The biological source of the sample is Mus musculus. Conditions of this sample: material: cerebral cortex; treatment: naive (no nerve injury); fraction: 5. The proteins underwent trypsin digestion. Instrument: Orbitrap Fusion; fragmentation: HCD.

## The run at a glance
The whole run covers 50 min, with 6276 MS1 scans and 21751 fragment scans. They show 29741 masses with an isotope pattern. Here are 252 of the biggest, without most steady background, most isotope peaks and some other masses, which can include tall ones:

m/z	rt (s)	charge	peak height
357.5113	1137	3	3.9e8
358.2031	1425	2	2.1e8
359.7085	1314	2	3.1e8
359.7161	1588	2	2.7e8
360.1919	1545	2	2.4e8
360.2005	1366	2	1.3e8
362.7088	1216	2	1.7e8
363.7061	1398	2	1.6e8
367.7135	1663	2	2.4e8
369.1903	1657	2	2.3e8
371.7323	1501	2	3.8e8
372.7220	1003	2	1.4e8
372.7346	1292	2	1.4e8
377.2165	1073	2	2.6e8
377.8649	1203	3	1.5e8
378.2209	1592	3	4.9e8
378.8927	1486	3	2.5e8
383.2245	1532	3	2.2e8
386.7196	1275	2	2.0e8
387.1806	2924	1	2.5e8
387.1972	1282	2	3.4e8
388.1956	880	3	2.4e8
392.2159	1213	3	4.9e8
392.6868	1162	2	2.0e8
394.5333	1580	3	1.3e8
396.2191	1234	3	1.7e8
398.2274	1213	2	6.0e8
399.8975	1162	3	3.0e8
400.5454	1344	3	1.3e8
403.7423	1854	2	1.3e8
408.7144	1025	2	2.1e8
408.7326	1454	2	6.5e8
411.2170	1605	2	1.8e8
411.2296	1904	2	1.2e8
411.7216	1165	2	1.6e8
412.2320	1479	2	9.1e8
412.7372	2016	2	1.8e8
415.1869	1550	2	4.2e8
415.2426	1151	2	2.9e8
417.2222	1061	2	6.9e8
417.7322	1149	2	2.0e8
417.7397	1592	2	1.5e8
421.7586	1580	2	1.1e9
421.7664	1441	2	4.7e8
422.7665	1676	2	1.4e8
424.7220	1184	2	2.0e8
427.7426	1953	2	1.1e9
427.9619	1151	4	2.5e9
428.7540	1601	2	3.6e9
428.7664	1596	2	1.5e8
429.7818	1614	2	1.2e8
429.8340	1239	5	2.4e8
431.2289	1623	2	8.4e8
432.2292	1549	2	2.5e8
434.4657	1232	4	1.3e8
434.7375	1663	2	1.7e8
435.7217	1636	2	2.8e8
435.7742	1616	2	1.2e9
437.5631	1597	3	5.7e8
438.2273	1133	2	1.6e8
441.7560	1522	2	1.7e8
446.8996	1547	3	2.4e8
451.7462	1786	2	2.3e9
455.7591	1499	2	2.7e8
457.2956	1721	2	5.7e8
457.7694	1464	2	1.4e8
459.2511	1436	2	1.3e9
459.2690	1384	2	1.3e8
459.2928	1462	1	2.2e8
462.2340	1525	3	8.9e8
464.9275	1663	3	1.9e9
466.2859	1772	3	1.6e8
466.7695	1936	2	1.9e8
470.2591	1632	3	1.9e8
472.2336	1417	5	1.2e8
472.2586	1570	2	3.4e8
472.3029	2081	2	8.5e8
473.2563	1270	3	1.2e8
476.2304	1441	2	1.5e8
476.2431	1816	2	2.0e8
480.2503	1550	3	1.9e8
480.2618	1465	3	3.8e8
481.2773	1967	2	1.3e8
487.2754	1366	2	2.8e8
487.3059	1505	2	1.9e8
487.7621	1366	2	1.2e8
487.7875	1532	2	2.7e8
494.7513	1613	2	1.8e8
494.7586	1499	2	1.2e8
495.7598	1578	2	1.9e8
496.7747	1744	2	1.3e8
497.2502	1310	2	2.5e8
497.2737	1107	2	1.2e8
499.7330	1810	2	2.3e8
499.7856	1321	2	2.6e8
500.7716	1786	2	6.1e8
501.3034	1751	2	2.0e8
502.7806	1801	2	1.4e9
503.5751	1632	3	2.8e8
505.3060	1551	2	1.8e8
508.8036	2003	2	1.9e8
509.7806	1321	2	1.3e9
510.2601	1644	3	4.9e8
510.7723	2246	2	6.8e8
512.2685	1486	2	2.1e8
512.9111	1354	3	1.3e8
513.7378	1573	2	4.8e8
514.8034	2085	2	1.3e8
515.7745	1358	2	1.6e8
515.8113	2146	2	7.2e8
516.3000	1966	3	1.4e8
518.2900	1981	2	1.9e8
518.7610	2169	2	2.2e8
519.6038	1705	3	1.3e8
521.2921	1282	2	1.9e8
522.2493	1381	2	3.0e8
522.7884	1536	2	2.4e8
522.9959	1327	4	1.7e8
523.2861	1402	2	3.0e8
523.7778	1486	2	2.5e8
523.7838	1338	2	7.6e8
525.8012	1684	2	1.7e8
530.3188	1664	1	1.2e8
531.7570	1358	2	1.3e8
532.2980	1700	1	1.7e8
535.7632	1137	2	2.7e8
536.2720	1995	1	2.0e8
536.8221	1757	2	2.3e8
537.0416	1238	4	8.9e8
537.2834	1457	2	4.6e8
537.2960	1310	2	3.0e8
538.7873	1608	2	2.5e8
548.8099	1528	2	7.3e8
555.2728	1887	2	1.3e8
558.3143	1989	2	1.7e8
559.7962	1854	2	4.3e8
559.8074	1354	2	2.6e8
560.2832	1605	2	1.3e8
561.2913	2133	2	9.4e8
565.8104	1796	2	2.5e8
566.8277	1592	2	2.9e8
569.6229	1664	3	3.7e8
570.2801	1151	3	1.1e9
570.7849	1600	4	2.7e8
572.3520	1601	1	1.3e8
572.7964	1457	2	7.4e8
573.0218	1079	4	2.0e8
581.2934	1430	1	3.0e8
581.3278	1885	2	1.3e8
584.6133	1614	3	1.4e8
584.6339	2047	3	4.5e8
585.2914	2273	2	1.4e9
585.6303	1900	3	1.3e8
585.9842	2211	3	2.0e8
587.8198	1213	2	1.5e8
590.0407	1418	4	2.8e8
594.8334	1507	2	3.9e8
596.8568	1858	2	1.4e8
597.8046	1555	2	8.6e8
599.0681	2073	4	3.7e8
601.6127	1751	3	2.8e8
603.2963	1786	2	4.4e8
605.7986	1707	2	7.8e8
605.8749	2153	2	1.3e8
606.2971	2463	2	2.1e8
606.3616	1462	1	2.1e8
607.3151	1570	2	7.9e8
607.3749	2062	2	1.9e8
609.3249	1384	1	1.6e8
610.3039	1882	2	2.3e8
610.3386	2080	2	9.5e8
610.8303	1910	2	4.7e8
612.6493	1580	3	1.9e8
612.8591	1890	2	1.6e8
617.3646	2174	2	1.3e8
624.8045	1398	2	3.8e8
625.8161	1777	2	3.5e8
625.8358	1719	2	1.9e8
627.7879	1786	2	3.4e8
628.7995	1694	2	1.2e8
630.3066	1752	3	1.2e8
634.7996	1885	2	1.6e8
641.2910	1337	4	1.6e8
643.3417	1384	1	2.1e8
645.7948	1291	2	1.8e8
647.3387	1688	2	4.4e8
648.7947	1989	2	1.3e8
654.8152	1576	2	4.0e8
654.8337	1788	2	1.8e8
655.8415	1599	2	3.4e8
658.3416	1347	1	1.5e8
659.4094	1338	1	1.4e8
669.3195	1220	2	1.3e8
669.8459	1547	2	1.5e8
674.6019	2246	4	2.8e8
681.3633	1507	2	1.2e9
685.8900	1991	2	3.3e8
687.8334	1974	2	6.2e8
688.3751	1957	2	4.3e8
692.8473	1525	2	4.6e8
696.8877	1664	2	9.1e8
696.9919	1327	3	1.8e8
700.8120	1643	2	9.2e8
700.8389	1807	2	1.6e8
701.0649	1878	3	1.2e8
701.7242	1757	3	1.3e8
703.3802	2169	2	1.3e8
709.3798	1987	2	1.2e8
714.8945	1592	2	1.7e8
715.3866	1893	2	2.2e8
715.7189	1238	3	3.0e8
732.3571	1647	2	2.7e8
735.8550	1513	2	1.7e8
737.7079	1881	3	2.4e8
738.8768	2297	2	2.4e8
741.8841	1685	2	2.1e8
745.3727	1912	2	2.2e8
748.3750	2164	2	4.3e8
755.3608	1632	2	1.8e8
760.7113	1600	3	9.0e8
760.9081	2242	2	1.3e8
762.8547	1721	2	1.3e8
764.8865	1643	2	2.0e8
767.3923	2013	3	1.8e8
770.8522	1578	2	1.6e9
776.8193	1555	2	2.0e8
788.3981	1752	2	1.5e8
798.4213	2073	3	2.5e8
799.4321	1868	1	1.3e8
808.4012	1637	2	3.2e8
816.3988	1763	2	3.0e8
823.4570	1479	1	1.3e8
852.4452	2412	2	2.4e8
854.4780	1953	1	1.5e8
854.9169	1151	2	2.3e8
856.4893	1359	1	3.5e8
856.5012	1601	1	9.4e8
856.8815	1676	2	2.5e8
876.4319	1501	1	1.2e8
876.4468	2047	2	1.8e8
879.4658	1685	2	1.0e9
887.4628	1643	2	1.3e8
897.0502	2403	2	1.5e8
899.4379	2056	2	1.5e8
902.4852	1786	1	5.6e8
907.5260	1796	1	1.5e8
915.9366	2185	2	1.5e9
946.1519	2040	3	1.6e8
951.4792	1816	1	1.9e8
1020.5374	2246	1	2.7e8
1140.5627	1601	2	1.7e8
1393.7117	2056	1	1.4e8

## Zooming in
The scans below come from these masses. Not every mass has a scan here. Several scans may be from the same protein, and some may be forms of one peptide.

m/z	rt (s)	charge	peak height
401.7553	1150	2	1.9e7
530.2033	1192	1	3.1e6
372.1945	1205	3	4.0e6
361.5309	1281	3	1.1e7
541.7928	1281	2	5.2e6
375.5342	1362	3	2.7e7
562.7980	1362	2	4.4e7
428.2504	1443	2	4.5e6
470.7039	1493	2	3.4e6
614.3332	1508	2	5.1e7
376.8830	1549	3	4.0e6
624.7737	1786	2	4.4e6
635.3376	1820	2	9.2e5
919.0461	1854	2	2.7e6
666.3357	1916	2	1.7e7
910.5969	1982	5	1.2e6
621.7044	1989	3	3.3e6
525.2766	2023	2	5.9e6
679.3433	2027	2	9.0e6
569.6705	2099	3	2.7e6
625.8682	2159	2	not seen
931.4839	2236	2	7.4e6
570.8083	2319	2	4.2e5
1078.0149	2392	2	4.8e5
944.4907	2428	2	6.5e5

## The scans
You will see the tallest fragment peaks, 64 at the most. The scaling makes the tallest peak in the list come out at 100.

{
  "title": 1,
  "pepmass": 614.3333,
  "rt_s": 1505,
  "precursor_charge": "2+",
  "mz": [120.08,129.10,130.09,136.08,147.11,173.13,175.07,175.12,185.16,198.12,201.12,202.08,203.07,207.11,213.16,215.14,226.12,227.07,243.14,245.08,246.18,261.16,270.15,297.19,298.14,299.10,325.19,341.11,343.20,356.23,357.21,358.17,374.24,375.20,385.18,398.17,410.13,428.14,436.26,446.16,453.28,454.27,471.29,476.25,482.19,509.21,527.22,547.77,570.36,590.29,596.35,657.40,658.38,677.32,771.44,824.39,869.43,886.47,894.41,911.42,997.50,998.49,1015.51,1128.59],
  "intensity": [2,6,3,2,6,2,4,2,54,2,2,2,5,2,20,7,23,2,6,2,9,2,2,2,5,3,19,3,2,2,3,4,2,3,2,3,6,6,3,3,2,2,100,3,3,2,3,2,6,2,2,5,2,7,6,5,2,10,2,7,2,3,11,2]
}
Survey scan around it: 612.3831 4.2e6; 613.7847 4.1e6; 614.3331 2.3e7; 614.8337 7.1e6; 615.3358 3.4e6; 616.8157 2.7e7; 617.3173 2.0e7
Proposed peptide: VLEDNSVPQVK, 0.99
Protein: Pyruvate dehydrogenase E1 component subunit beta, mitochondrial (Pdhb, Q9D051)
Peaks accounted for: 129.10 (y_1-H2O), 130.09 (y_1-NH3), 147.11 (y_1), 185.16 (a_2), 198.12 (int PQ-CO), 202.08 (int NS), 213.16 (b_2), 215.14 (int LE-CO), 226.12 (int PQ), 227.07 (int ED-H2O), 243.14 (int LE), 245.08 (int ED), 246.18 (y_2), 325.19 (int VPQ), 356.23 (y_3-H2O), 357.21 (y_3-NH3), 374.24 (y_3), 453.28 (y_4-H2O), 454.27 (y_4-NH3), 471.29 (y_4), 570.36 (y_5), 657.40 (y_6), 771.44 (y_7), 869.43 (y_8-NH3), 886.47 (y_8), 997.50 (y_9-H2O), 998.49 (y_9-NH3), 1015.51 (y_9), 1128.59 (y_10)

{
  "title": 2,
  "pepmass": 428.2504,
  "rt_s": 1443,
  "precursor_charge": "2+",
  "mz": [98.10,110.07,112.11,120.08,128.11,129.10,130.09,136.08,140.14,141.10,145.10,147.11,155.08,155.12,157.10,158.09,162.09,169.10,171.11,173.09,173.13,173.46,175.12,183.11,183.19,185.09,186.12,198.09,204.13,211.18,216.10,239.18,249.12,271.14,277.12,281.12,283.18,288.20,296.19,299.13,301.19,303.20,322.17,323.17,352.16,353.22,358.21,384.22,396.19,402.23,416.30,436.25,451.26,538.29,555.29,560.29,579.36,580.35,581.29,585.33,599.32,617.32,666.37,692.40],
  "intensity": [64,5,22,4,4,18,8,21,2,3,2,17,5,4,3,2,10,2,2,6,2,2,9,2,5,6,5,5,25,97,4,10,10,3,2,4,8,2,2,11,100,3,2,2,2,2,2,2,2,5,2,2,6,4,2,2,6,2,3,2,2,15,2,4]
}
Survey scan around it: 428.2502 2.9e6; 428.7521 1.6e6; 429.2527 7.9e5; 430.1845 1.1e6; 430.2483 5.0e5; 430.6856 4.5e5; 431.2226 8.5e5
Proposed peptide: (+26.02)-LVGGTTPGK, 0.90
Protein: Succinate--CoA ligase [ADP/GDP-forming] subunit alpha, mitochondrial (Suclg1, Q9WUM5)
Peaks accounted for: 112.11 (a_1), 129.10 (y_1-H2O), 130.09 (y_1-NH3), 147.11 (y_1), 155.08 (int PG), 157.10 (int VG), 186.12 (y_2-H2O), 198.09 (int GGT-H2O), 204.13 (y_2), 211.18 (a_2), 216.10 (int GGT), 239.18 (b_2), 283.18 (y_3-H2O), 296.19 (b_3), 301.19 (y_3), 353.22 (b_4), 384.22 (y_4-H2O), 402.23 (y_4), 599.32 (y_7-H2O), 617.32 (y_7)

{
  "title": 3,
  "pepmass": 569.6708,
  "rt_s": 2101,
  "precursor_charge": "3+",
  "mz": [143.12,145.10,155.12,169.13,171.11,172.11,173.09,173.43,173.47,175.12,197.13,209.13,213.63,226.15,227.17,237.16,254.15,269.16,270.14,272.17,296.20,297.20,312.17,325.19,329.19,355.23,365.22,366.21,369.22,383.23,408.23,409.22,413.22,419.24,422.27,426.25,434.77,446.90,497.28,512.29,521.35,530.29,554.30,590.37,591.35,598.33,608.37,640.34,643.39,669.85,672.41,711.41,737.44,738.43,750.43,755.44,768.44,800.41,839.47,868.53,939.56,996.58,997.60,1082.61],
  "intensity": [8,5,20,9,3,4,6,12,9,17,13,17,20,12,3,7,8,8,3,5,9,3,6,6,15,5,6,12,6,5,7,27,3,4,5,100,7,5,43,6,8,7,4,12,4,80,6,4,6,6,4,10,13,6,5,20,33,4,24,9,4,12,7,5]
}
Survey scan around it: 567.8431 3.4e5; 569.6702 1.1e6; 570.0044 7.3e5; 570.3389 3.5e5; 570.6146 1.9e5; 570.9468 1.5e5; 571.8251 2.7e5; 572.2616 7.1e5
Proposed peptide: (+26.02)-AKPVVSFIAGITAPPGR, 0.85
Protein: Succinate--CoA ligase [ADP/GDP-forming] subunit alpha, mitochondrial (Suclg1, Q9WUM5)
Peaks accounted for: 145.10 (int TA-CO), 169.13 (int PV-CO), 173.09 (int TA), 175.12 (y_1), 197.13 (int PV), 209.13 (b_2-NH3), 213.63 (y_4²⁺), 226.15 (b_2), 270.14 (int TAP), 296.20 (int PVV), 312.17 (y_3-NH3), 329.19 (y_3), 369.22 (b_7-H2O²⁺), 383.23 (int PVVS), 408.23 (y_4-H2O), 409.22 (y_4-NH3), 422.27 (b_4), 426.25 (y_4), 434.77 (b_8²⁺), 497.28 (y_5), 521.35 (b_5), 530.29 (int PVVSF), 590.37 (b_6-H2O), 591.35 (b_6-NH3), 598.33 (y_6), 608.37 (b_6), 711.41 (y_7), 737.44 (b_7-H2O), 738.43 (b_15²⁺), 750.43 (y_8-H2O), 755.44 (b_7), 768.44 (y_8), 839.47 (y_9), 868.53 (b_8), 939.56 (b_9), 996.58 (b_10), 1082.61 (y_11-NH3)

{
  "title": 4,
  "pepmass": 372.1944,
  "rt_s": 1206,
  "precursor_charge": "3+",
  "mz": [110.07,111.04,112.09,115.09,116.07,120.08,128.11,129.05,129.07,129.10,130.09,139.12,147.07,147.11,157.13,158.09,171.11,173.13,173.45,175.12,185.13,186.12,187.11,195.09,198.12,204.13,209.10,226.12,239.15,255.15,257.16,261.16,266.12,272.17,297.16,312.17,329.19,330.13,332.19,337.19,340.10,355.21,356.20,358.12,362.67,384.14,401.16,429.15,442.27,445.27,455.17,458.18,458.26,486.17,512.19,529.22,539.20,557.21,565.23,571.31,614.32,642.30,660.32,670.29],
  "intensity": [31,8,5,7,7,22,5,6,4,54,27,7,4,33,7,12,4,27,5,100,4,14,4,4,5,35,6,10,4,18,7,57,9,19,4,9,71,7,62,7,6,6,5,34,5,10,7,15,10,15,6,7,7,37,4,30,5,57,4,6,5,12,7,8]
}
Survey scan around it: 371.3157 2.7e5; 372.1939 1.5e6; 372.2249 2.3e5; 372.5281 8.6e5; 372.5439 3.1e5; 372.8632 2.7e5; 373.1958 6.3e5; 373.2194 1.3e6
Proposed peptide: M(+15.99)GH(+15.99)AGAIIAGGK, 0.75
Protein: Succinate--CoA ligase [ADP/GDP-forming] subunit alpha, mitochondrial (Suclg1, Q9WUM5), if the peptide is right
Peaks accounted for: 110.07 (imm H), 129.10 (y_1-H2O), 130.09 (y_1-NH3), 147.11 (y_1), 157.13 (int AI-CO), 185.13 (int AI), 186.12 (y_2-H2O), 187.11 (y_2-NH3), 204.13 (y_2), 261.16 (y_3), 330.13 (a_3), 332.19 (y_4), 340.10 (b_3-H2O), 358.12 (b_3), 401.16 (a_4), 429.15 (b_4), 445.27 (y_5), 458.18 (a_5), 486.17 (b_5), 529.22 (a_6), 539.20 (b_6-H2O), 557.21 (b_6), 642.30 (a_7), 670.29 (b_7)

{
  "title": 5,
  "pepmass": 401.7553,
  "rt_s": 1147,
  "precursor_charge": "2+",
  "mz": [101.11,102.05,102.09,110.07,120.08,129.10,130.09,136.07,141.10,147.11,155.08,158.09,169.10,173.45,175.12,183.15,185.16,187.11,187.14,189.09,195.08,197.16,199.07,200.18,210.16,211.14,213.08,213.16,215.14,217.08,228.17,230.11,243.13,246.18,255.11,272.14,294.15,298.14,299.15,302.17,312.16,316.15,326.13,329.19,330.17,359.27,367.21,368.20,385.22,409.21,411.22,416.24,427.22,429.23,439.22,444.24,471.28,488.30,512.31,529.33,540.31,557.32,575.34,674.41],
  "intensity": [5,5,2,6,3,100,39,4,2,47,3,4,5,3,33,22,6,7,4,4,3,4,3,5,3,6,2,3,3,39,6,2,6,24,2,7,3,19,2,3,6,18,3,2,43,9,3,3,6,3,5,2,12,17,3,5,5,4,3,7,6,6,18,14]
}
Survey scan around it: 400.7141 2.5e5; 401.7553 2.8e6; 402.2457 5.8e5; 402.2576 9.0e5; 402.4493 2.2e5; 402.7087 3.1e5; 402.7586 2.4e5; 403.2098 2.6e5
Proposed peptide: KVSELVK, 0.99
Protein: Lysophospholipase D GDPD1 (Gdpd1, Q9CRY7)
Peaks accounted for: 101.11 (a_1), 102.05 (imm E), 129.10 (y_1-H2O), 130.09 (y_1-NH3), 147.11 (y_1), 200.18 (a_2), 210.16 (b_2-H2O), 211.14 (b_2-NH3), 228.17 (b_2), 246.18 (y_2), 298.14 (int VSE-H2O), 316.15 (int VSE), 329.19 (y_6-NH3²⁺), 330.17 (int SEL), 359.27 (y_3), 427.22 (b_4-NH3), 429.23 (int VSEL), 444.24 (b_4), 471.28 (y_4-NH3), 540.31 (b_5-NH3), 575.34 (y_5), 674.41 (y_6)

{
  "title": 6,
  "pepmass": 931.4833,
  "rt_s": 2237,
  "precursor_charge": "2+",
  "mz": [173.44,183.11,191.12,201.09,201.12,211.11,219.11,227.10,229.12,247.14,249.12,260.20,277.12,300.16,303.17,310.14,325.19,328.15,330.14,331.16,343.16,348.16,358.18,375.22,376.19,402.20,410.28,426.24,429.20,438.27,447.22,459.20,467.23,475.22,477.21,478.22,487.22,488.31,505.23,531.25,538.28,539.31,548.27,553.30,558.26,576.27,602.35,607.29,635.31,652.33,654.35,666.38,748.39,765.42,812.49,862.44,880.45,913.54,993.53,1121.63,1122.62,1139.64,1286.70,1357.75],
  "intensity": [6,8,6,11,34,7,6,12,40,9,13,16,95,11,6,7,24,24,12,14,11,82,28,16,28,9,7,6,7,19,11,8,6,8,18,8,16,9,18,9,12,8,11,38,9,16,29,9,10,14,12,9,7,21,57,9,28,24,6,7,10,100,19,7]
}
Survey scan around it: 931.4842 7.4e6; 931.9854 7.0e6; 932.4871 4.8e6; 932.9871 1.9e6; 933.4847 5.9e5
Proposed peptide: EVFEAFPETPINIDIK, 0.99
Protein: Lysophospholipase D GDPD1 (Gdpd1, Q9CRY7)
Peaks accounted for: 201.09 (int EA), 201.12 (a_2), 211.11 (b_2-H2O), 227.10 (int PE), 229.12 (b_2), 247.14 (int VF), 249.12 (int FE-CO), 260.20 (y_2), 277.12 (int FE), 325.19 (int PIN), 328.15 (int PET), 343.16 (int NID), 348.16 (int FEA), 358.18 (b_3-H2O), 375.22 (y_3), 376.19 (b_3), 426.24 (int TPIN), 438.27 (int PINI), 447.22 (int VFEA), 475.22 (int FPET), 487.22 (b_4-H2O), 488.31 (y_4), 505.23 (b_4), 548.27 (a_5), 553.30 (int PINID), 558.26 (b_5-H2O), 576.27 (b_5), 602.35 (y_5), 652.33 (int PETPIN), 666.38 (int PINIDI), 812.49 (y_7), 913.54 (y_8), 1121.63 (y_10-H2O), 1122.62 (y_10-NH3), 1139.64 (y_10), 1286.70 (y_11), 1357.75 (y_12)

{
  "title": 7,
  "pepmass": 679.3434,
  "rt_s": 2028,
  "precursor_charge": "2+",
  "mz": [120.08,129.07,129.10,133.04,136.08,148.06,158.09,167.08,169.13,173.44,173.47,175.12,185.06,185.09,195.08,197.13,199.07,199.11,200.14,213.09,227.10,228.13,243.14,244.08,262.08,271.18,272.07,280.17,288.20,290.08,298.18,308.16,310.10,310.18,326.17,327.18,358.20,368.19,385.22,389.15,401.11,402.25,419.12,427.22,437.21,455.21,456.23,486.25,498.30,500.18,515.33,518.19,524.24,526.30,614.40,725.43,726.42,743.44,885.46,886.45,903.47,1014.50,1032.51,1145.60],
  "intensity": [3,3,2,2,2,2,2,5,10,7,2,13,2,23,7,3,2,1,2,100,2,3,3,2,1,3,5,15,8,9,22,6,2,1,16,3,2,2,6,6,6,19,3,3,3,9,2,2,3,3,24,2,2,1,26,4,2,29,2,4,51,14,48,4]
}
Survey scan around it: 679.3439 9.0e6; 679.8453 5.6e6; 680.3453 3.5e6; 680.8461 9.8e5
Proposed peptide: (+26.02)-EGIEC(+57.02)EVINLR, 0.85
Protein: Pyruvate dehydrogenase E1 component subunit beta, mitochondrial (Pdhb, Q9D051)
Peaks accounted for: 133.04 (imm C(cam)), 158.09 (y_1-NH3), 175.12 (y_1), 185.09 (a_2), 195.08 (b_2-H2O), 200.14 (int IN-CO), 213.09 (b_2), 228.13 (int IN), 243.14 (int IE), 262.08 (int EC(+57.02)-CO), 271.18 (y_2-NH3), 272.07 (int EC(+57.02)-H2O), 288.20 (y_2), 290.08 (int EC(+57.02)), 298.18 (a_3), 308.16 (b_3-H2O), 326.17 (b_3), 385.22 (y_3-NH3), 389.15 (int C(+57.02)EV), 401.11 (int EC(+57.02)E-H2O), 402.25 (y_3), 419.12 (int EC(+57.02)E), 427.22 (a_4), 437.21 (b_4-H2O), 455.21 (b_4), 498.30 (y_4-NH3), 515.33 (y_4), 614.40 (y_5), 725.43 (y_6-H2O), 743.44 (y_6), 885.46 (y_7-H2O), 886.45 (y_7-NH3), 903.47 (y_7), 1014.50 (y_8-H2O), 1032.51 (y_8), 1145.60 (y_9)

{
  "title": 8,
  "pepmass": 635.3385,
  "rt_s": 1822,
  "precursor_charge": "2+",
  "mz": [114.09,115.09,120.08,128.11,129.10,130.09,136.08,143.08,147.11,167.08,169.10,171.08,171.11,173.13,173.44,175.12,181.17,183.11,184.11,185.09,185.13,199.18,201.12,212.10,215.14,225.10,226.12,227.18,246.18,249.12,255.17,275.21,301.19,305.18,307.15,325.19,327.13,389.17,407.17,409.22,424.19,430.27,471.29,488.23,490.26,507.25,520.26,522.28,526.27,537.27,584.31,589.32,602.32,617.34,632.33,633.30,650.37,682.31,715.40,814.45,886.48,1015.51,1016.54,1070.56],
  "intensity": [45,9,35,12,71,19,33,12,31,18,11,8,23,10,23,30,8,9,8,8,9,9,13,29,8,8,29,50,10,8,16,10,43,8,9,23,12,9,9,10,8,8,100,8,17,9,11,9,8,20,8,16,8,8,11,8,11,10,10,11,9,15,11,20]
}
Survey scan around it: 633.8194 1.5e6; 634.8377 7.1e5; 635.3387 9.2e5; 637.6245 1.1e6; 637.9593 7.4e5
Against scan 1, this peptide measures about 42.01 Da heavier. Recurring here: that scan's y_1, y_2, y_4, y_8 and y_9. Moved by the same mass: that scan's b_2 to 255.17.
Proposed peptide: (+42.01)-VLEDNSVPQVK, 0.90
Protein: Pyruvate dehydrogenase E1 component subunit beta, mitochondrial (Pdhb, Q9D051)
Peaks accounted for: 114.09 (a_1), 129.10 (y_1-H2O), 130.09 (y_1-NH3), 147.11 (y_1), 227.18 (a_2), 246.18 (y_2), 255.17 (b_2), 325.19 (int VPQ), 471.29 (y_4), 682.31 (b_6-H2O), 886.48 (y_8), 1015.51 (y_9)

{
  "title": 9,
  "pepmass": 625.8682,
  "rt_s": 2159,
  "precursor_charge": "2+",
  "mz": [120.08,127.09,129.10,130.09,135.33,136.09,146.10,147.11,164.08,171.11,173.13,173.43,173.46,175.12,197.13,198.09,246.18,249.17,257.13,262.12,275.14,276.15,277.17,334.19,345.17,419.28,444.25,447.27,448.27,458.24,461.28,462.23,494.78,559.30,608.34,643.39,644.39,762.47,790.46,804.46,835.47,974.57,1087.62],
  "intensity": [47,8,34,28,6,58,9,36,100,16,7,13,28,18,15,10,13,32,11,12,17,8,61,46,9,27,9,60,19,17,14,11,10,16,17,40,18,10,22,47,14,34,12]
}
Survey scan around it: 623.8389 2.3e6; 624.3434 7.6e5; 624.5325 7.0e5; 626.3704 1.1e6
Proposed peptide: (+26.02)-HLGLPVFNTVK, 0.90
Protein: Succinate--CoA ligase [ADP/GDP-forming] subunit alpha, mitochondrial (Suclg1, Q9WUM5)
Peaks accounted for: 120.08 (imm F), 129.10 (y_1-H2O), 130.09 (y_1-NH3), 136.09 (a_1), 147.11 (y_1), 164.08 (b_1), 171.11 (int LG), 197.13 (int PV), 246.18 (y_2), 249.17 (a_2), 262.12 (int FN), 277.17 (b_2), 334.19 (b_3), 419.28 (a_4), 444.25 (y_4-NH3), 447.27 (b_4), 461.28 (y_4), 462.23 (int VFNT), 608.34 (y_5), 643.39 (b_6), 762.47 (a_7), 790.46 (b_7), 804.46 (y_7), 974.57 (y_9)

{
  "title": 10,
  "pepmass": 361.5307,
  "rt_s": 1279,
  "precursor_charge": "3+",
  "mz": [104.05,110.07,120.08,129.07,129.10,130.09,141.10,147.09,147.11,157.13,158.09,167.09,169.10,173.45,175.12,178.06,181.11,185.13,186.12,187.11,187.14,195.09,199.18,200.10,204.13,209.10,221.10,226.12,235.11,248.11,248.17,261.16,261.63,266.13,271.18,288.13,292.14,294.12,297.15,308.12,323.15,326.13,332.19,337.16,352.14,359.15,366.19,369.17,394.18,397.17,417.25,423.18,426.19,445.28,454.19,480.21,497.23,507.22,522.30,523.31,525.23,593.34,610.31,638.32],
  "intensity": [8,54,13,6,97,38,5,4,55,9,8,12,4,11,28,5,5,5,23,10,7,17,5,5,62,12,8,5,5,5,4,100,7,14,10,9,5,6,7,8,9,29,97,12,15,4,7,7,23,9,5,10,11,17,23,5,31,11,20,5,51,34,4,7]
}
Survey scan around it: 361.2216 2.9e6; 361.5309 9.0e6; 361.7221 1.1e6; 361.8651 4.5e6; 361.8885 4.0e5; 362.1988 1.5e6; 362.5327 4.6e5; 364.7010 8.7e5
Proposed peptide: MGHAGAIIAGGK, 0.99
Protein: Succinate--CoA ligase [ADP/GDP-forming] subunit alpha, mitochondrial (Suclg1, Q9WUM5)
Peaks accounted for: 104.05 (imm M), 110.07 (imm H), 129.07 (int AG), 129.10 (y_1-H2O), 130.09 (y_1-NH3), 147.11 (y_1), 157.13 (int AI-CO), 167.09 (int GH-CO), 181.11 (int HA-CO), 185.13 (int AI), 186.12 (y_2-H2O), 187.11 (y_2-NH3), 195.09 (int GH), 200.10 (int AGA), 204.13 (y_2), 209.10 (int HA), 261.16 (y_3), 266.13 (int GHA), 308.12 (b_3-H2O), 323.15 (int GHAG), 326.13 (b_3), 332.19 (y_4), 337.16 (int HAGA), 369.17 (a_4), 397.17 (b_4), 426.19 (a_5), 445.28 (y_5), 454.19 (b_5), 497.23 (a_6), 525.23 (b_6)

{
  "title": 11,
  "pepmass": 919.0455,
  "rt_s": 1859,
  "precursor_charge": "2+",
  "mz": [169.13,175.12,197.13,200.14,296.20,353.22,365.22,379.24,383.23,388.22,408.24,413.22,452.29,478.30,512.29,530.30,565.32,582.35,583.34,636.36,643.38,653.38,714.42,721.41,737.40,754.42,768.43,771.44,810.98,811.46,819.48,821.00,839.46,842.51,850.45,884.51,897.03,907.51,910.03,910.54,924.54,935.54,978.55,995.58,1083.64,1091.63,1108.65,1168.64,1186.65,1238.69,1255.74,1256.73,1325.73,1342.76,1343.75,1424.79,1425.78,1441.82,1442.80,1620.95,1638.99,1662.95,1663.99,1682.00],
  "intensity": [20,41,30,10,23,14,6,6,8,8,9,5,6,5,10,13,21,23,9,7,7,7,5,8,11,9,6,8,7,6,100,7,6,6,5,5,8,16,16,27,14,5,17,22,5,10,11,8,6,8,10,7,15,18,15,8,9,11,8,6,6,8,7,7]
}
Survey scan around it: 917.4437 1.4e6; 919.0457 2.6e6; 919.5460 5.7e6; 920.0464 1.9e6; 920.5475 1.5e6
Proposed peptide: AKPVVSFIAGITAPPGRR, 0.99
Protein: Succinate--CoA ligase [ADP/GDP-forming] subunit alpha, mitochondrial (Suclg1, Q9WUM5)
Peaks accounted for: 169.13 (int PV-CO), 175.12 (y_1), 197.13 (int PV), 200.14 (b_2), 296.20 (int PVV), 379.24 (b_4-NH3), 383.23 (int PVVS), 408.24 (int PPGR), 478.30 (b_5-NH3), 530.30 (int PVVSF), 565.32 (y_5-NH3), 582.35 (y_5), 636.36 (y_6-NH3), 643.38 (int PVVSFI), 653.38 (y_6), 721.41 (y_14²⁺), 737.40 (y_7-NH3), 754.42 (y_7), 810.98 (y_16-NH3²⁺), 819.48 (y_16²⁺), 842.51 (b_8), 907.51 (y_9-NH3), 910.03 (parent-H2O²⁺), 910.54 (parent-NH3²⁺), 924.54 (y_9), 978.55 (y_10-NH3), 995.58 (y_10), 1083.64 (b_11), 1091.63 (y_11-NH3), 1108.65 (y_11), 1238.69 (b_13-NH3), 1255.74 (b_13), 1325.73 (y_13-NH3), 1342.76 (y_13), 1424.79 (y_14-NH3), 1425.78 (y_14-NH3 M+1), 1441.82 (y_14), 1620.95 (y_16-NH3), 1662.95 (b_17)

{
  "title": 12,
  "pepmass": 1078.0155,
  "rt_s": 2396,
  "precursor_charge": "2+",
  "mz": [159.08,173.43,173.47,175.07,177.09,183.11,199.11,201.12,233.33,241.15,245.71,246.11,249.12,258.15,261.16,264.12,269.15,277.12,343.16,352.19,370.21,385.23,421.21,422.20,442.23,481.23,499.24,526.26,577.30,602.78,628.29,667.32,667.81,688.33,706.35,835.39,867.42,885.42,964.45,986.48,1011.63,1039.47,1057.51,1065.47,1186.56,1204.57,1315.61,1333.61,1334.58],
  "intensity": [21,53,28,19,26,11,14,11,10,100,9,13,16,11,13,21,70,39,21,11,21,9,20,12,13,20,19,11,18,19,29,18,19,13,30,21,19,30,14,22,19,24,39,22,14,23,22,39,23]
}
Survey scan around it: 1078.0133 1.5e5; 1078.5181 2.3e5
Proposed peptide: unassigned

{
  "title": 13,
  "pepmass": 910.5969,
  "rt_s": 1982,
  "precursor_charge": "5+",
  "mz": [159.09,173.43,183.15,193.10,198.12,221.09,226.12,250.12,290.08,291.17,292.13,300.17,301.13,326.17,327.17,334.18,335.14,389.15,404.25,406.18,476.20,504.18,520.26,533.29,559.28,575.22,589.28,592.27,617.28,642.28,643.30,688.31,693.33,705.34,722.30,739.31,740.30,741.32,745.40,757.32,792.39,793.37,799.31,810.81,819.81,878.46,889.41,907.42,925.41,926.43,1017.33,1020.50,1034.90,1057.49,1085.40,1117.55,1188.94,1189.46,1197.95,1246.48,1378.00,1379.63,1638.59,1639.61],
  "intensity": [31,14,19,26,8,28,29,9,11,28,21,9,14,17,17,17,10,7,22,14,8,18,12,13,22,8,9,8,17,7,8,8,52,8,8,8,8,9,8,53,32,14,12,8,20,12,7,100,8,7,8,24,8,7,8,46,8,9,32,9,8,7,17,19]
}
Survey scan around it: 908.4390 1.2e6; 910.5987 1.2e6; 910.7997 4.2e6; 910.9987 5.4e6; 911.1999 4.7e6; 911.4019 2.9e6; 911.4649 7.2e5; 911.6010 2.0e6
Proposed peptide: GYIWNYGAIPQTWEDPGHSDKHTGC(+57.02)C(+57.02)GDNDPIDVC(+57.02)EIGSK, 0.90
Protein: Inorganic pyrophosphatase (Ppa1, Q9D819)
Peaks accounted for: 159.09 (imm W), 193.10 (a_2), 198.12 (int PQ-CO), 221.09 (b_2), 226.12 (int PQ), 290.08 (int C(+57.02)E), 291.17 (y_3), 292.13 (int YGA), 300.17 (int IW), 301.13 (int WN), 326.17 (int DPI), 327.17 (int PQT), 334.18 (b_3), 335.14 (int NYG), 389.15 (int VC(+57.02)E), 404.25 (y_4), 520.26 (b_4), 533.29 (y_5), 559.28 (y_10²⁺), 617.28 (b_5-NH3), 693.33 (y_6), 757.32 (int PQTWED), 792.39 (y_7), 889.41 (y_8-H2O), 907.42 (y_8), 925.41 (b_8), 1020.50 (y_9), 1117.55 (y_10)

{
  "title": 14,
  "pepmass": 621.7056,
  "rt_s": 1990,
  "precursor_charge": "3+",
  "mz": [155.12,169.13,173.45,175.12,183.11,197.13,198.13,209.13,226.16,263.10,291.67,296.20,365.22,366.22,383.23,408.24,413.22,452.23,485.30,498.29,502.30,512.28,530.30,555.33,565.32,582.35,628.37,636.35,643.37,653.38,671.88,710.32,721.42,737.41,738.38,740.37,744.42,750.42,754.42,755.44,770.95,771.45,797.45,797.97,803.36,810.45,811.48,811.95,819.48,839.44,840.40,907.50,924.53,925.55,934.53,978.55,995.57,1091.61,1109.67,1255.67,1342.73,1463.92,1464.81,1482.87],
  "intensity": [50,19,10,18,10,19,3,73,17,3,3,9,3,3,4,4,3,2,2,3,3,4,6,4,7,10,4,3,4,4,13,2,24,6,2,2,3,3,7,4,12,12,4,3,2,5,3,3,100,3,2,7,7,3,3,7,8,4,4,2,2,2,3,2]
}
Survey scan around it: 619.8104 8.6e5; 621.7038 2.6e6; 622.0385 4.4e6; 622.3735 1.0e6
Relative to scan 11, this peptide measures about 26.02 Da heavier. The peaks in common include that scan's y_5, y_6, y_7, y_9, y_10, y_13, y_14²⁺ and y_16²⁺. Shifted by that mass: that scan's b_2 to 226.16, b_11 to 1109.67.
Proposed peptide: (+26.02)-AKPVVSFIAGITAPPGRR, 0.80
Protein: Succinate--CoA ligase [ADP/GDP-forming] subunit alpha, mitochondrial (Suclg1, Q9WUM5), if the peptide is right
Peaks accounted for: 169.13 (int PV-CO), 175.12 (y_1), 197.13 (int PV), 209.13 (b_2-NH3), 226.16 (b_2), 291.67 (y_5²⁺), 296.20 (int PVV), 383.23 (int PVVS), 485.30 (y_4), 498.29 (y_10²⁺), 530.30 (int PVVSF), 555.33 (b_11²⁺), 565.32 (y_5-NH3), 582.35 (y_5), 628.37 (y_12²⁺), 636.35 (y_6-NH3), 643.37 (int PVVSFI), 653.38 (y_6), 671.88 (y_13²⁺), 721.42 (y_14²⁺), 737.41 (y_7-NH3), 754.42 (y_7), 755.44 (b_7), 770.95 (y_15²⁺), 771.45 (y_15²⁺ M+1), 810.45 (y_16-H2O²⁺), 819.48 (y_16²⁺), 907.50 (y_9-NH3), 924.53 (y_9), 978.55 (y_10-NH3), 995.57 (y_10), 1091.61 (y_11-NH3), 1109.67 (b_11), 1342.73 (y_13)

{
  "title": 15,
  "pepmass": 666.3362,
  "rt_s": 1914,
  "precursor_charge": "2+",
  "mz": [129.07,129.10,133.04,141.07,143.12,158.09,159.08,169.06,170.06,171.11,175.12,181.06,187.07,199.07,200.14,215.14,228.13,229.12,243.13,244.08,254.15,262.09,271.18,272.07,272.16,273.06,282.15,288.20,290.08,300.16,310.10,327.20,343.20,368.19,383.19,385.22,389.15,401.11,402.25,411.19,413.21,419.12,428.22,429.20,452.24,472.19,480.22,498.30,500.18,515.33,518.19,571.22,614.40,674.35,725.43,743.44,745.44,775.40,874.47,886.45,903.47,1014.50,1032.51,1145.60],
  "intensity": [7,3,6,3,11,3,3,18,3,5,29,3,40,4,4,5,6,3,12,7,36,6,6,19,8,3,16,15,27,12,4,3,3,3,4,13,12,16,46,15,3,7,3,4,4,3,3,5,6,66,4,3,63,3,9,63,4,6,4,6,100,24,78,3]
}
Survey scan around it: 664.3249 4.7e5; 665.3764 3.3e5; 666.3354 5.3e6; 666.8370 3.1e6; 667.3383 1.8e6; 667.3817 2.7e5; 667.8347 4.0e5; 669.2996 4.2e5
Compared with scan 7, this peptide measures about 26.01 Da lighter. Shared peaks include that scan's y_2, y_3, y_4, y_5, y_6, y_7, y_8 and y_9. Moved by the same mass: that scan's b_2 to 187.07, b_3 to 300.16, b_4 to 429.20.
Proposed peptide: EGIEC(+57.02)EVINLR, 0.99
Protein: Pyruvate dehydrogenase E1 component subunit beta, mitochondrial (Pdhb, Q9D051)
Peaks accounted for: 133.04 (imm C(cam)), 143.12 (int GI-CO), 158.09 (y_1-NH3), 159.08 (a_2), 169.06 (b_2-H2O), 171.11 (int GI), 175.12 (y_1), 187.07 (b_2), 200.14 (int IN-CO), 215.14 (int IE-CO), 228.13 (int IN), 243.13 (int IE), 262.09 (int EC(+57.02)-CO), 271.18 (y_2-NH3), 272.07 (int EC(+57.02)-H2O), 272.16 (a_3), 282.15 (b_3-H2O), 288.20 (y_2), 290.08 (int EC(+57.02)), 300.16 (b_3), 327.20 (int VIN), 385.22 (y_3-NH3), 389.15 (int C(+57.02)EV), 401.11 (int EC(+57.02)E-H2O), 402.25 (y_3), 411.19 (b_4-H2O), 419.12 (int EC(+57.02)E), 429.20 (b_4), 452.24 (y_7²⁺), 498.30 (y_4-NH3), 515.33 (y_4), 518.19 (int EC(+57.02)EV), 614.40 (y_5), 725.43 (y_6-H2O), 743.44 (y_6), 886.45 (y_7-NH3), 903.47 (y_7), 1014.50 (y_8-H2O), 1032.51 (y_8), 1145.60 (y_9)

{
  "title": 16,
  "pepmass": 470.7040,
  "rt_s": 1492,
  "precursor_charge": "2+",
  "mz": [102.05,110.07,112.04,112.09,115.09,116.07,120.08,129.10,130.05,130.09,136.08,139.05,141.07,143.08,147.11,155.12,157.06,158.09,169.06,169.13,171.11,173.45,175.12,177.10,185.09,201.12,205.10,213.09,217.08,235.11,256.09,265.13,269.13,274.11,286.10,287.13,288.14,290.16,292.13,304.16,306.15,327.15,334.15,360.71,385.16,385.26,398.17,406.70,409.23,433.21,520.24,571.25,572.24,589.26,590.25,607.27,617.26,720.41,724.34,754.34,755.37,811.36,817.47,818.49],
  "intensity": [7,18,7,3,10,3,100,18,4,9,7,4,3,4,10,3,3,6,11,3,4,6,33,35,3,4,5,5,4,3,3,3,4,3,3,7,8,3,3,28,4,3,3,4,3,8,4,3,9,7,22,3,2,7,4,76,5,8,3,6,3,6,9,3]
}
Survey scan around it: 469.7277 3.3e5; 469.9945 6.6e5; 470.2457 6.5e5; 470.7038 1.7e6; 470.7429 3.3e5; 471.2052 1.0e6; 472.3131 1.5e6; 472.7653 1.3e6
Proposed peptide: (+42.01)-SGFSSEER, 0.99
Protein: Inorganic pyrophosphatase (Ppa1, Q9D819)
Peaks accounted for: 102.05 (a_1), 112.09 (imm R-NH3), 120.08 (imm F), 130.05 (b_1), 158.09 (y_1-NH3), 169.06 (b_2-H2O), 175.12 (y_1), 177.10 (int GF-CO), 205.10 (int GF), 217.08 (int SE), 235.11 (int FS), 287.13 (y_2-NH3), 292.13 (int GFS), 304.16 (y_2), 306.15 (a_3), 433.21 (y_3), 520.24 (y_4), 589.26 (y_5-H2O), 607.27 (y_5), 754.34 (y_6), 811.36 (y_7)

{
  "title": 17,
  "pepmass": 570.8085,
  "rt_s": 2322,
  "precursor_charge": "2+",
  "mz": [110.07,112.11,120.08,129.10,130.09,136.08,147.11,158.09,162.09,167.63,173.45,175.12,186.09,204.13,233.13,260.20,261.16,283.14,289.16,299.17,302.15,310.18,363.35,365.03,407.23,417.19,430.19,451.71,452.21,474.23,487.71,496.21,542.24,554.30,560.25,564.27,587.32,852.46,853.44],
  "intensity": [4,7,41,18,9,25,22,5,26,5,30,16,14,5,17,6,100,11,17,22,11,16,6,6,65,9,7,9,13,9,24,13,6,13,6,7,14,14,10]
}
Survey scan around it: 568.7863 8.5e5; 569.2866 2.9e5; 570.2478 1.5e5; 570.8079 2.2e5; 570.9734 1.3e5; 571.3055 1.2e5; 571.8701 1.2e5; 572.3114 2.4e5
Proposed peptide: (+26.02)-YVANLFPYK, 0.85
Protein: Inorganic pyrophosphatase (Ppa1, Q9D819)
Peaks accounted for: 120.08 (imm F), 129.10 (y_1-H2O), 130.09 (y_1-NH3), 136.08 (imm Y), 147.11 (y_1), 162.09 (a_1), 186.09 (int AN), 261.16 (a_2), 289.16 (b_2), 299.17 (int ANL), 310.18 (y_2), 407.23 (y_3), 474.23 (b_4), 554.30 (y_4), 587.32 (b_5), 852.46 (y_7)

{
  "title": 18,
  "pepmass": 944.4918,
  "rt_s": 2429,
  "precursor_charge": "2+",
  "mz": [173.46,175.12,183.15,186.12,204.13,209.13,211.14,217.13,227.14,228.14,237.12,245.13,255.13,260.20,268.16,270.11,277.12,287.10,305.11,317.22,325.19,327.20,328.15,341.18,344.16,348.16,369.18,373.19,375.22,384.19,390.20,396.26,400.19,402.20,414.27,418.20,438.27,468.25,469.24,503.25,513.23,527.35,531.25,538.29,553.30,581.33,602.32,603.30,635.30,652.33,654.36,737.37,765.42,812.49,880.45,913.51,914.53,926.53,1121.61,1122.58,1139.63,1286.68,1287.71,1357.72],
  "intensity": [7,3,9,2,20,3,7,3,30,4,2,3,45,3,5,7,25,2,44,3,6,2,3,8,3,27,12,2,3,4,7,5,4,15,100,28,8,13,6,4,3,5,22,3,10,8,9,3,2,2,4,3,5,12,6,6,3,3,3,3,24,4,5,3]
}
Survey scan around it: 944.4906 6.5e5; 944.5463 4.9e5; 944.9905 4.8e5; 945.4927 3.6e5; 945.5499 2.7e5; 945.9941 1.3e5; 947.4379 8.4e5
Compared with scan 6, the neutral mass is about 26.02 Da heavier. Recurring here: scan 6's y_2, y_3, y_7, y_10, y_11 and y_12. Shifted by that mass: scan 6's b_2 to 255.13, b_3 to 402.20, b_4 to 531.25.
Proposed peptide: (+26.02)-EVFEAFPETPINIDIK, 0.90
Protein: Lysophospholipase D GDPD1 (Gdpd1, Q9CRY7)
Peaks accounted for: 227.14 (a_2), 237.12 (b_2-H2O), 255.13 (b_2), 260.20 (y_2), 325.19 (int PIN), 328.15 (int PET), 348.16 (int FEA), 375.22 (y_3), 384.19 (b_3-H2O), 402.20 (b_3), 438.27 (int PINI), 503.25 (a_4), 513.23 (b_4-H2O), 531.25 (b_4), 553.30 (int PINID), 652.33 (int PETPIN), 812.49 (y_7), 1121.61 (y_10-H2O), 1139.63 (y_10), 1286.68 (y_11), 1357.72 (y_12)

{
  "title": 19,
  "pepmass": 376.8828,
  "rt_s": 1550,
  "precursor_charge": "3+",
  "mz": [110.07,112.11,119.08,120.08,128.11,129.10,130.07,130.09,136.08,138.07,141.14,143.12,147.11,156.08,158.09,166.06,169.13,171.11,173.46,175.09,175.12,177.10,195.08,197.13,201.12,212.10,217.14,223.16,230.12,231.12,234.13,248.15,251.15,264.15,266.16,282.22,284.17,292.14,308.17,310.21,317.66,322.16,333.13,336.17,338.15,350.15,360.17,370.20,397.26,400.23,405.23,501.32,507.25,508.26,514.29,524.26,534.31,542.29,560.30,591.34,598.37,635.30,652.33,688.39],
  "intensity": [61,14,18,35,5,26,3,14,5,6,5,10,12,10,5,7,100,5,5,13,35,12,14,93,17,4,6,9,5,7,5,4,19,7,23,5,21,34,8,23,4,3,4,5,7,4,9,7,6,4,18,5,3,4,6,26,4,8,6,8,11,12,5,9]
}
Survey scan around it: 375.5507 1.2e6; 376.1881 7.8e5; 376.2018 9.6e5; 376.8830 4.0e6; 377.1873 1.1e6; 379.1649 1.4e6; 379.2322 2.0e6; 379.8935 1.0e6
Proposed peptide: (+26.02)-IGIMPGHIHK, 0.85
Protein: Succinate--CoA ligase [ADP/GDP-forming] subunit alpha, mitochondrial (Suclg1, Q9WUM5)
Peaks accounted for: 110.07 (imm H), 112.11 (a_1), 129.10 (y_1-H2O), 130.09 (y_1-NH3), 143.12 (int GI-CO), 147.11 (y_1), 169.13 (a_2), 171.11 (int GI), 197.13 (b_2), 223.16 (int HI-CO), 251.15 (int HI), 266.16 (y_2-H2O), 282.22 (a_3), 284.17 (y_2), 292.14 (int PGH), 308.17 (int GHI), 310.21 (b_3), 397.26 (y_3), 405.23 (int PGHI), 534.31 (y_4), 542.29 (int PGHIH), 591.34 (y_5), 688.39 (y_6)

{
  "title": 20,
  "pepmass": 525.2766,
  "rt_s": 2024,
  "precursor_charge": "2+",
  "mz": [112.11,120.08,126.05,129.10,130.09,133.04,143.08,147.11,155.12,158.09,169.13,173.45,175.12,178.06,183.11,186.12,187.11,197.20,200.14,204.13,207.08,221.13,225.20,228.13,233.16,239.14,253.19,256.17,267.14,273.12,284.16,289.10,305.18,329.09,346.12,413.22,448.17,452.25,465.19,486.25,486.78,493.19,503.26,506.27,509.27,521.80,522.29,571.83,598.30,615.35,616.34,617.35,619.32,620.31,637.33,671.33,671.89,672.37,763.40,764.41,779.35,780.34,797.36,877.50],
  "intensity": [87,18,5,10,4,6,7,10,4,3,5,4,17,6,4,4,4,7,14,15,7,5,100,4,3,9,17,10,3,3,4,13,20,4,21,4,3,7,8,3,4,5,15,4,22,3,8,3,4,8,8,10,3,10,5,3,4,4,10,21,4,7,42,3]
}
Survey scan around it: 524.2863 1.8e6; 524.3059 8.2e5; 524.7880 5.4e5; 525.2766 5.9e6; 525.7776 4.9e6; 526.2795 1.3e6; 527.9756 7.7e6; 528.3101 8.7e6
Proposed peptide: (+26.02)-IIC(+57.02)QGFTGK, 0.80
Protein: Succinate--CoA ligase [ADP/GDP-forming] subunit alpha, mitochondrial (Suclg1, Q9WUM5), if the peptide is right
Peaks accounted for: 112.11 (a_1), 120.08 (imm F), 129.10 (y_1-H2O), 130.09 (y_1-NH3), 133.04 (imm C(cam)), 147.11 (y_1), 186.12 (y_2-H2O), 187.11 (y_2-NH3), 204.13 (y_2), 225.20 (a_2), 253.19 (b_2), 289.10 (int C(+57.02)Q), 305.18 (y_3), 346.12 (int C(+57.02)QG), 413.22 (b_3), 452.25 (y_4), 493.19 (int C(+57.02)QGF), 509.27 (y_5), 598.30 (b_5), 619.32 (y_6-H2O), 620.31 (y_6-NH3), 637.33 (y_6), 779.35 (y_7-H2O), 780.34 (y_7-NH3), 797.36 (y_7)

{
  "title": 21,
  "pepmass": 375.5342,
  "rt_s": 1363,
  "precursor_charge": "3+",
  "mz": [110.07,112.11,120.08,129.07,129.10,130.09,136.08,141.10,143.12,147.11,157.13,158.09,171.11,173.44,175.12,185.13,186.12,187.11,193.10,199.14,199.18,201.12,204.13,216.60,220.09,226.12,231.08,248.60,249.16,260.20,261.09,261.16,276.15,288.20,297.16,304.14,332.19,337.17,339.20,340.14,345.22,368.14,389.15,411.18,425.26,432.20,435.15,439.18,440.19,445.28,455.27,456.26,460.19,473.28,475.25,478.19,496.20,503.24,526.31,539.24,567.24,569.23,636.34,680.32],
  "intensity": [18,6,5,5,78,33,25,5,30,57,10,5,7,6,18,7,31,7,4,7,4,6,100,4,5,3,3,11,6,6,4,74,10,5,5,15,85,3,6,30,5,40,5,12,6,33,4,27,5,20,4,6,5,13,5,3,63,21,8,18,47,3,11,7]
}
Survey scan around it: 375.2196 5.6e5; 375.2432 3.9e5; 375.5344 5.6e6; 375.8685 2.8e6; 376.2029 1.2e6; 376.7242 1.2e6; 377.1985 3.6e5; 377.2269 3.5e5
Compared with scan 10, this peptide measures about 42.01 Da heavier. The peaks in common include that scan's y_1, y_2, y_3, y_4 and y_5. Shifted by that mass: that scan's b_3 to 368.14, b_4 to 439.18, b_5 to 496.20, b_6 to 567.24.
Proposed peptide: (+42.01)-MGHAGAIIAGGK, 0.90
Protein: Succinate--CoA ligase [ADP/GDP-forming] subunit alpha, mitochondrial (Suclg1, Q9WUM5)
Peaks accounted for: 110.07 (imm H), 129.07 (int AG), 129.10 (y_1-H2O), 130.09 (y_1-NH3), 147.11 (y_1), 157.13 (int AI-CO), 185.13 (int AI), 186.12 (y_2-H2O), 187.11 (y_2-NH3), 204.13 (y_2), 220.09 (b_4²⁺), 231.08 (b_2), 248.60 (b_5²⁺), 261.16 (y_3), 332.19 (y_4), 340.14 (a_3), 368.14 (b_3), 411.18 (a_4), 439.18 (b_4), 445.28 (y_5), 478.19 (b_5-H2O), 496.20 (b_5), 539.24 (a_6), 567.24 (b_6), 680.32 (b_7)

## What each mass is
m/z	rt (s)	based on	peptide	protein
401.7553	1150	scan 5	KVSELVK	Gdpd1
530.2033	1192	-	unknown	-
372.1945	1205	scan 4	M(+15.99)GH(+15.99)AGAIIAGGK (uncertain)	Suclg1, if the peptide is right
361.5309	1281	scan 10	MGHAGAIIAGGK	Suclg1
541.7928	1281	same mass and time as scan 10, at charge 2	MGHAGAIIAGGK	Suclg1
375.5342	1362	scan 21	(+42.01)-MGHAGAIIAGGK	Suclg1
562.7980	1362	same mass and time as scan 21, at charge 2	(+42.01)-MGHAGAIIAGGK	Suclg1
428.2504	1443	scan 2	(+26.02)-LVGGTTPGK	Suclg1
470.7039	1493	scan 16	(+42.01)-SGFSSEER	Ppa1
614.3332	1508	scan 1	VLEDNSVPQVK	Pdhb
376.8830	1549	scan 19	(+26.02)-IGIMPGHIHK	Suclg1
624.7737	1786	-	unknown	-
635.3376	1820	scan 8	(+42.01)-VLEDNSVPQVK	Pdhb
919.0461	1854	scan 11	AKPVVSFIAGITAPPGRR	Suclg1
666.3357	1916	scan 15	EGIEC(+57.02)EVINLR	Pdhb
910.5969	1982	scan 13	GYIWNYGAIPQTWEDPGHSDKHTGC(+57.02)C(+57.02)GDNDPIDVC(+57.02)EIGSK	Ppa1
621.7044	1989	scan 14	(+26.02)-AKPVVSFIAGITAPPGRR (uncertain)	Suclg1, if the peptide is right
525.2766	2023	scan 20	(+26.02)-IIC(+57.02)QGFTGK (uncertain)	Suclg1, if the peptide is right
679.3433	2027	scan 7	(+26.02)-EGIEC(+57.02)EVINLR	Pdhb
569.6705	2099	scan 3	(+26.02)-AKPVVSFIAGITAPPGR	Suclg1
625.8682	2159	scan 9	(+26.02)-HLGLPVFNTVK	Suclg1
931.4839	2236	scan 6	EVFEAFPETPINIDIK	Gdpd1
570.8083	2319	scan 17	(+26.02)-YVANLFPYK	Ppa1
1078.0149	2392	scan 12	unknown	-
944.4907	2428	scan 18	(+26.02)-EVFEAFPETPINIDIK	Gdpd1

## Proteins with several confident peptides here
- Scans 1, 7, 8 and 15: 2 peptides of Pyruvate dehydrogenase E1 component subunit beta, mitochondrial (Pdhb, Q9D051). These scans cover residues 259-269 and 337-347 of its 359 residues.
- Scans 2, 3, 9, 10, 11, 19 and 21: 6 peptides of Succinate--CoA ligase [ADP/GDP-forming] subunit alpha, mitochondrial (Suclg1, Q9WUM5). These scans cover residues 82-90, 95-105, 183-192 and 279-308 of its 346 residues. Scans 4, 14 and 20 may belong here too.
- Scans 5, 6 and 18: 2 peptides of Lysophospholipase D GDPD1 (Gdpd1, Q9CRY7). These scans cover residues 138-153 and 162-168 of its 314 residues.
- Scans 13, 16 and 17: 3 peptides of Inorganic pyrophosphatase (Ppa1, Q9D819). These scans cover residues 2-9 and 80-128 of its 289 residues.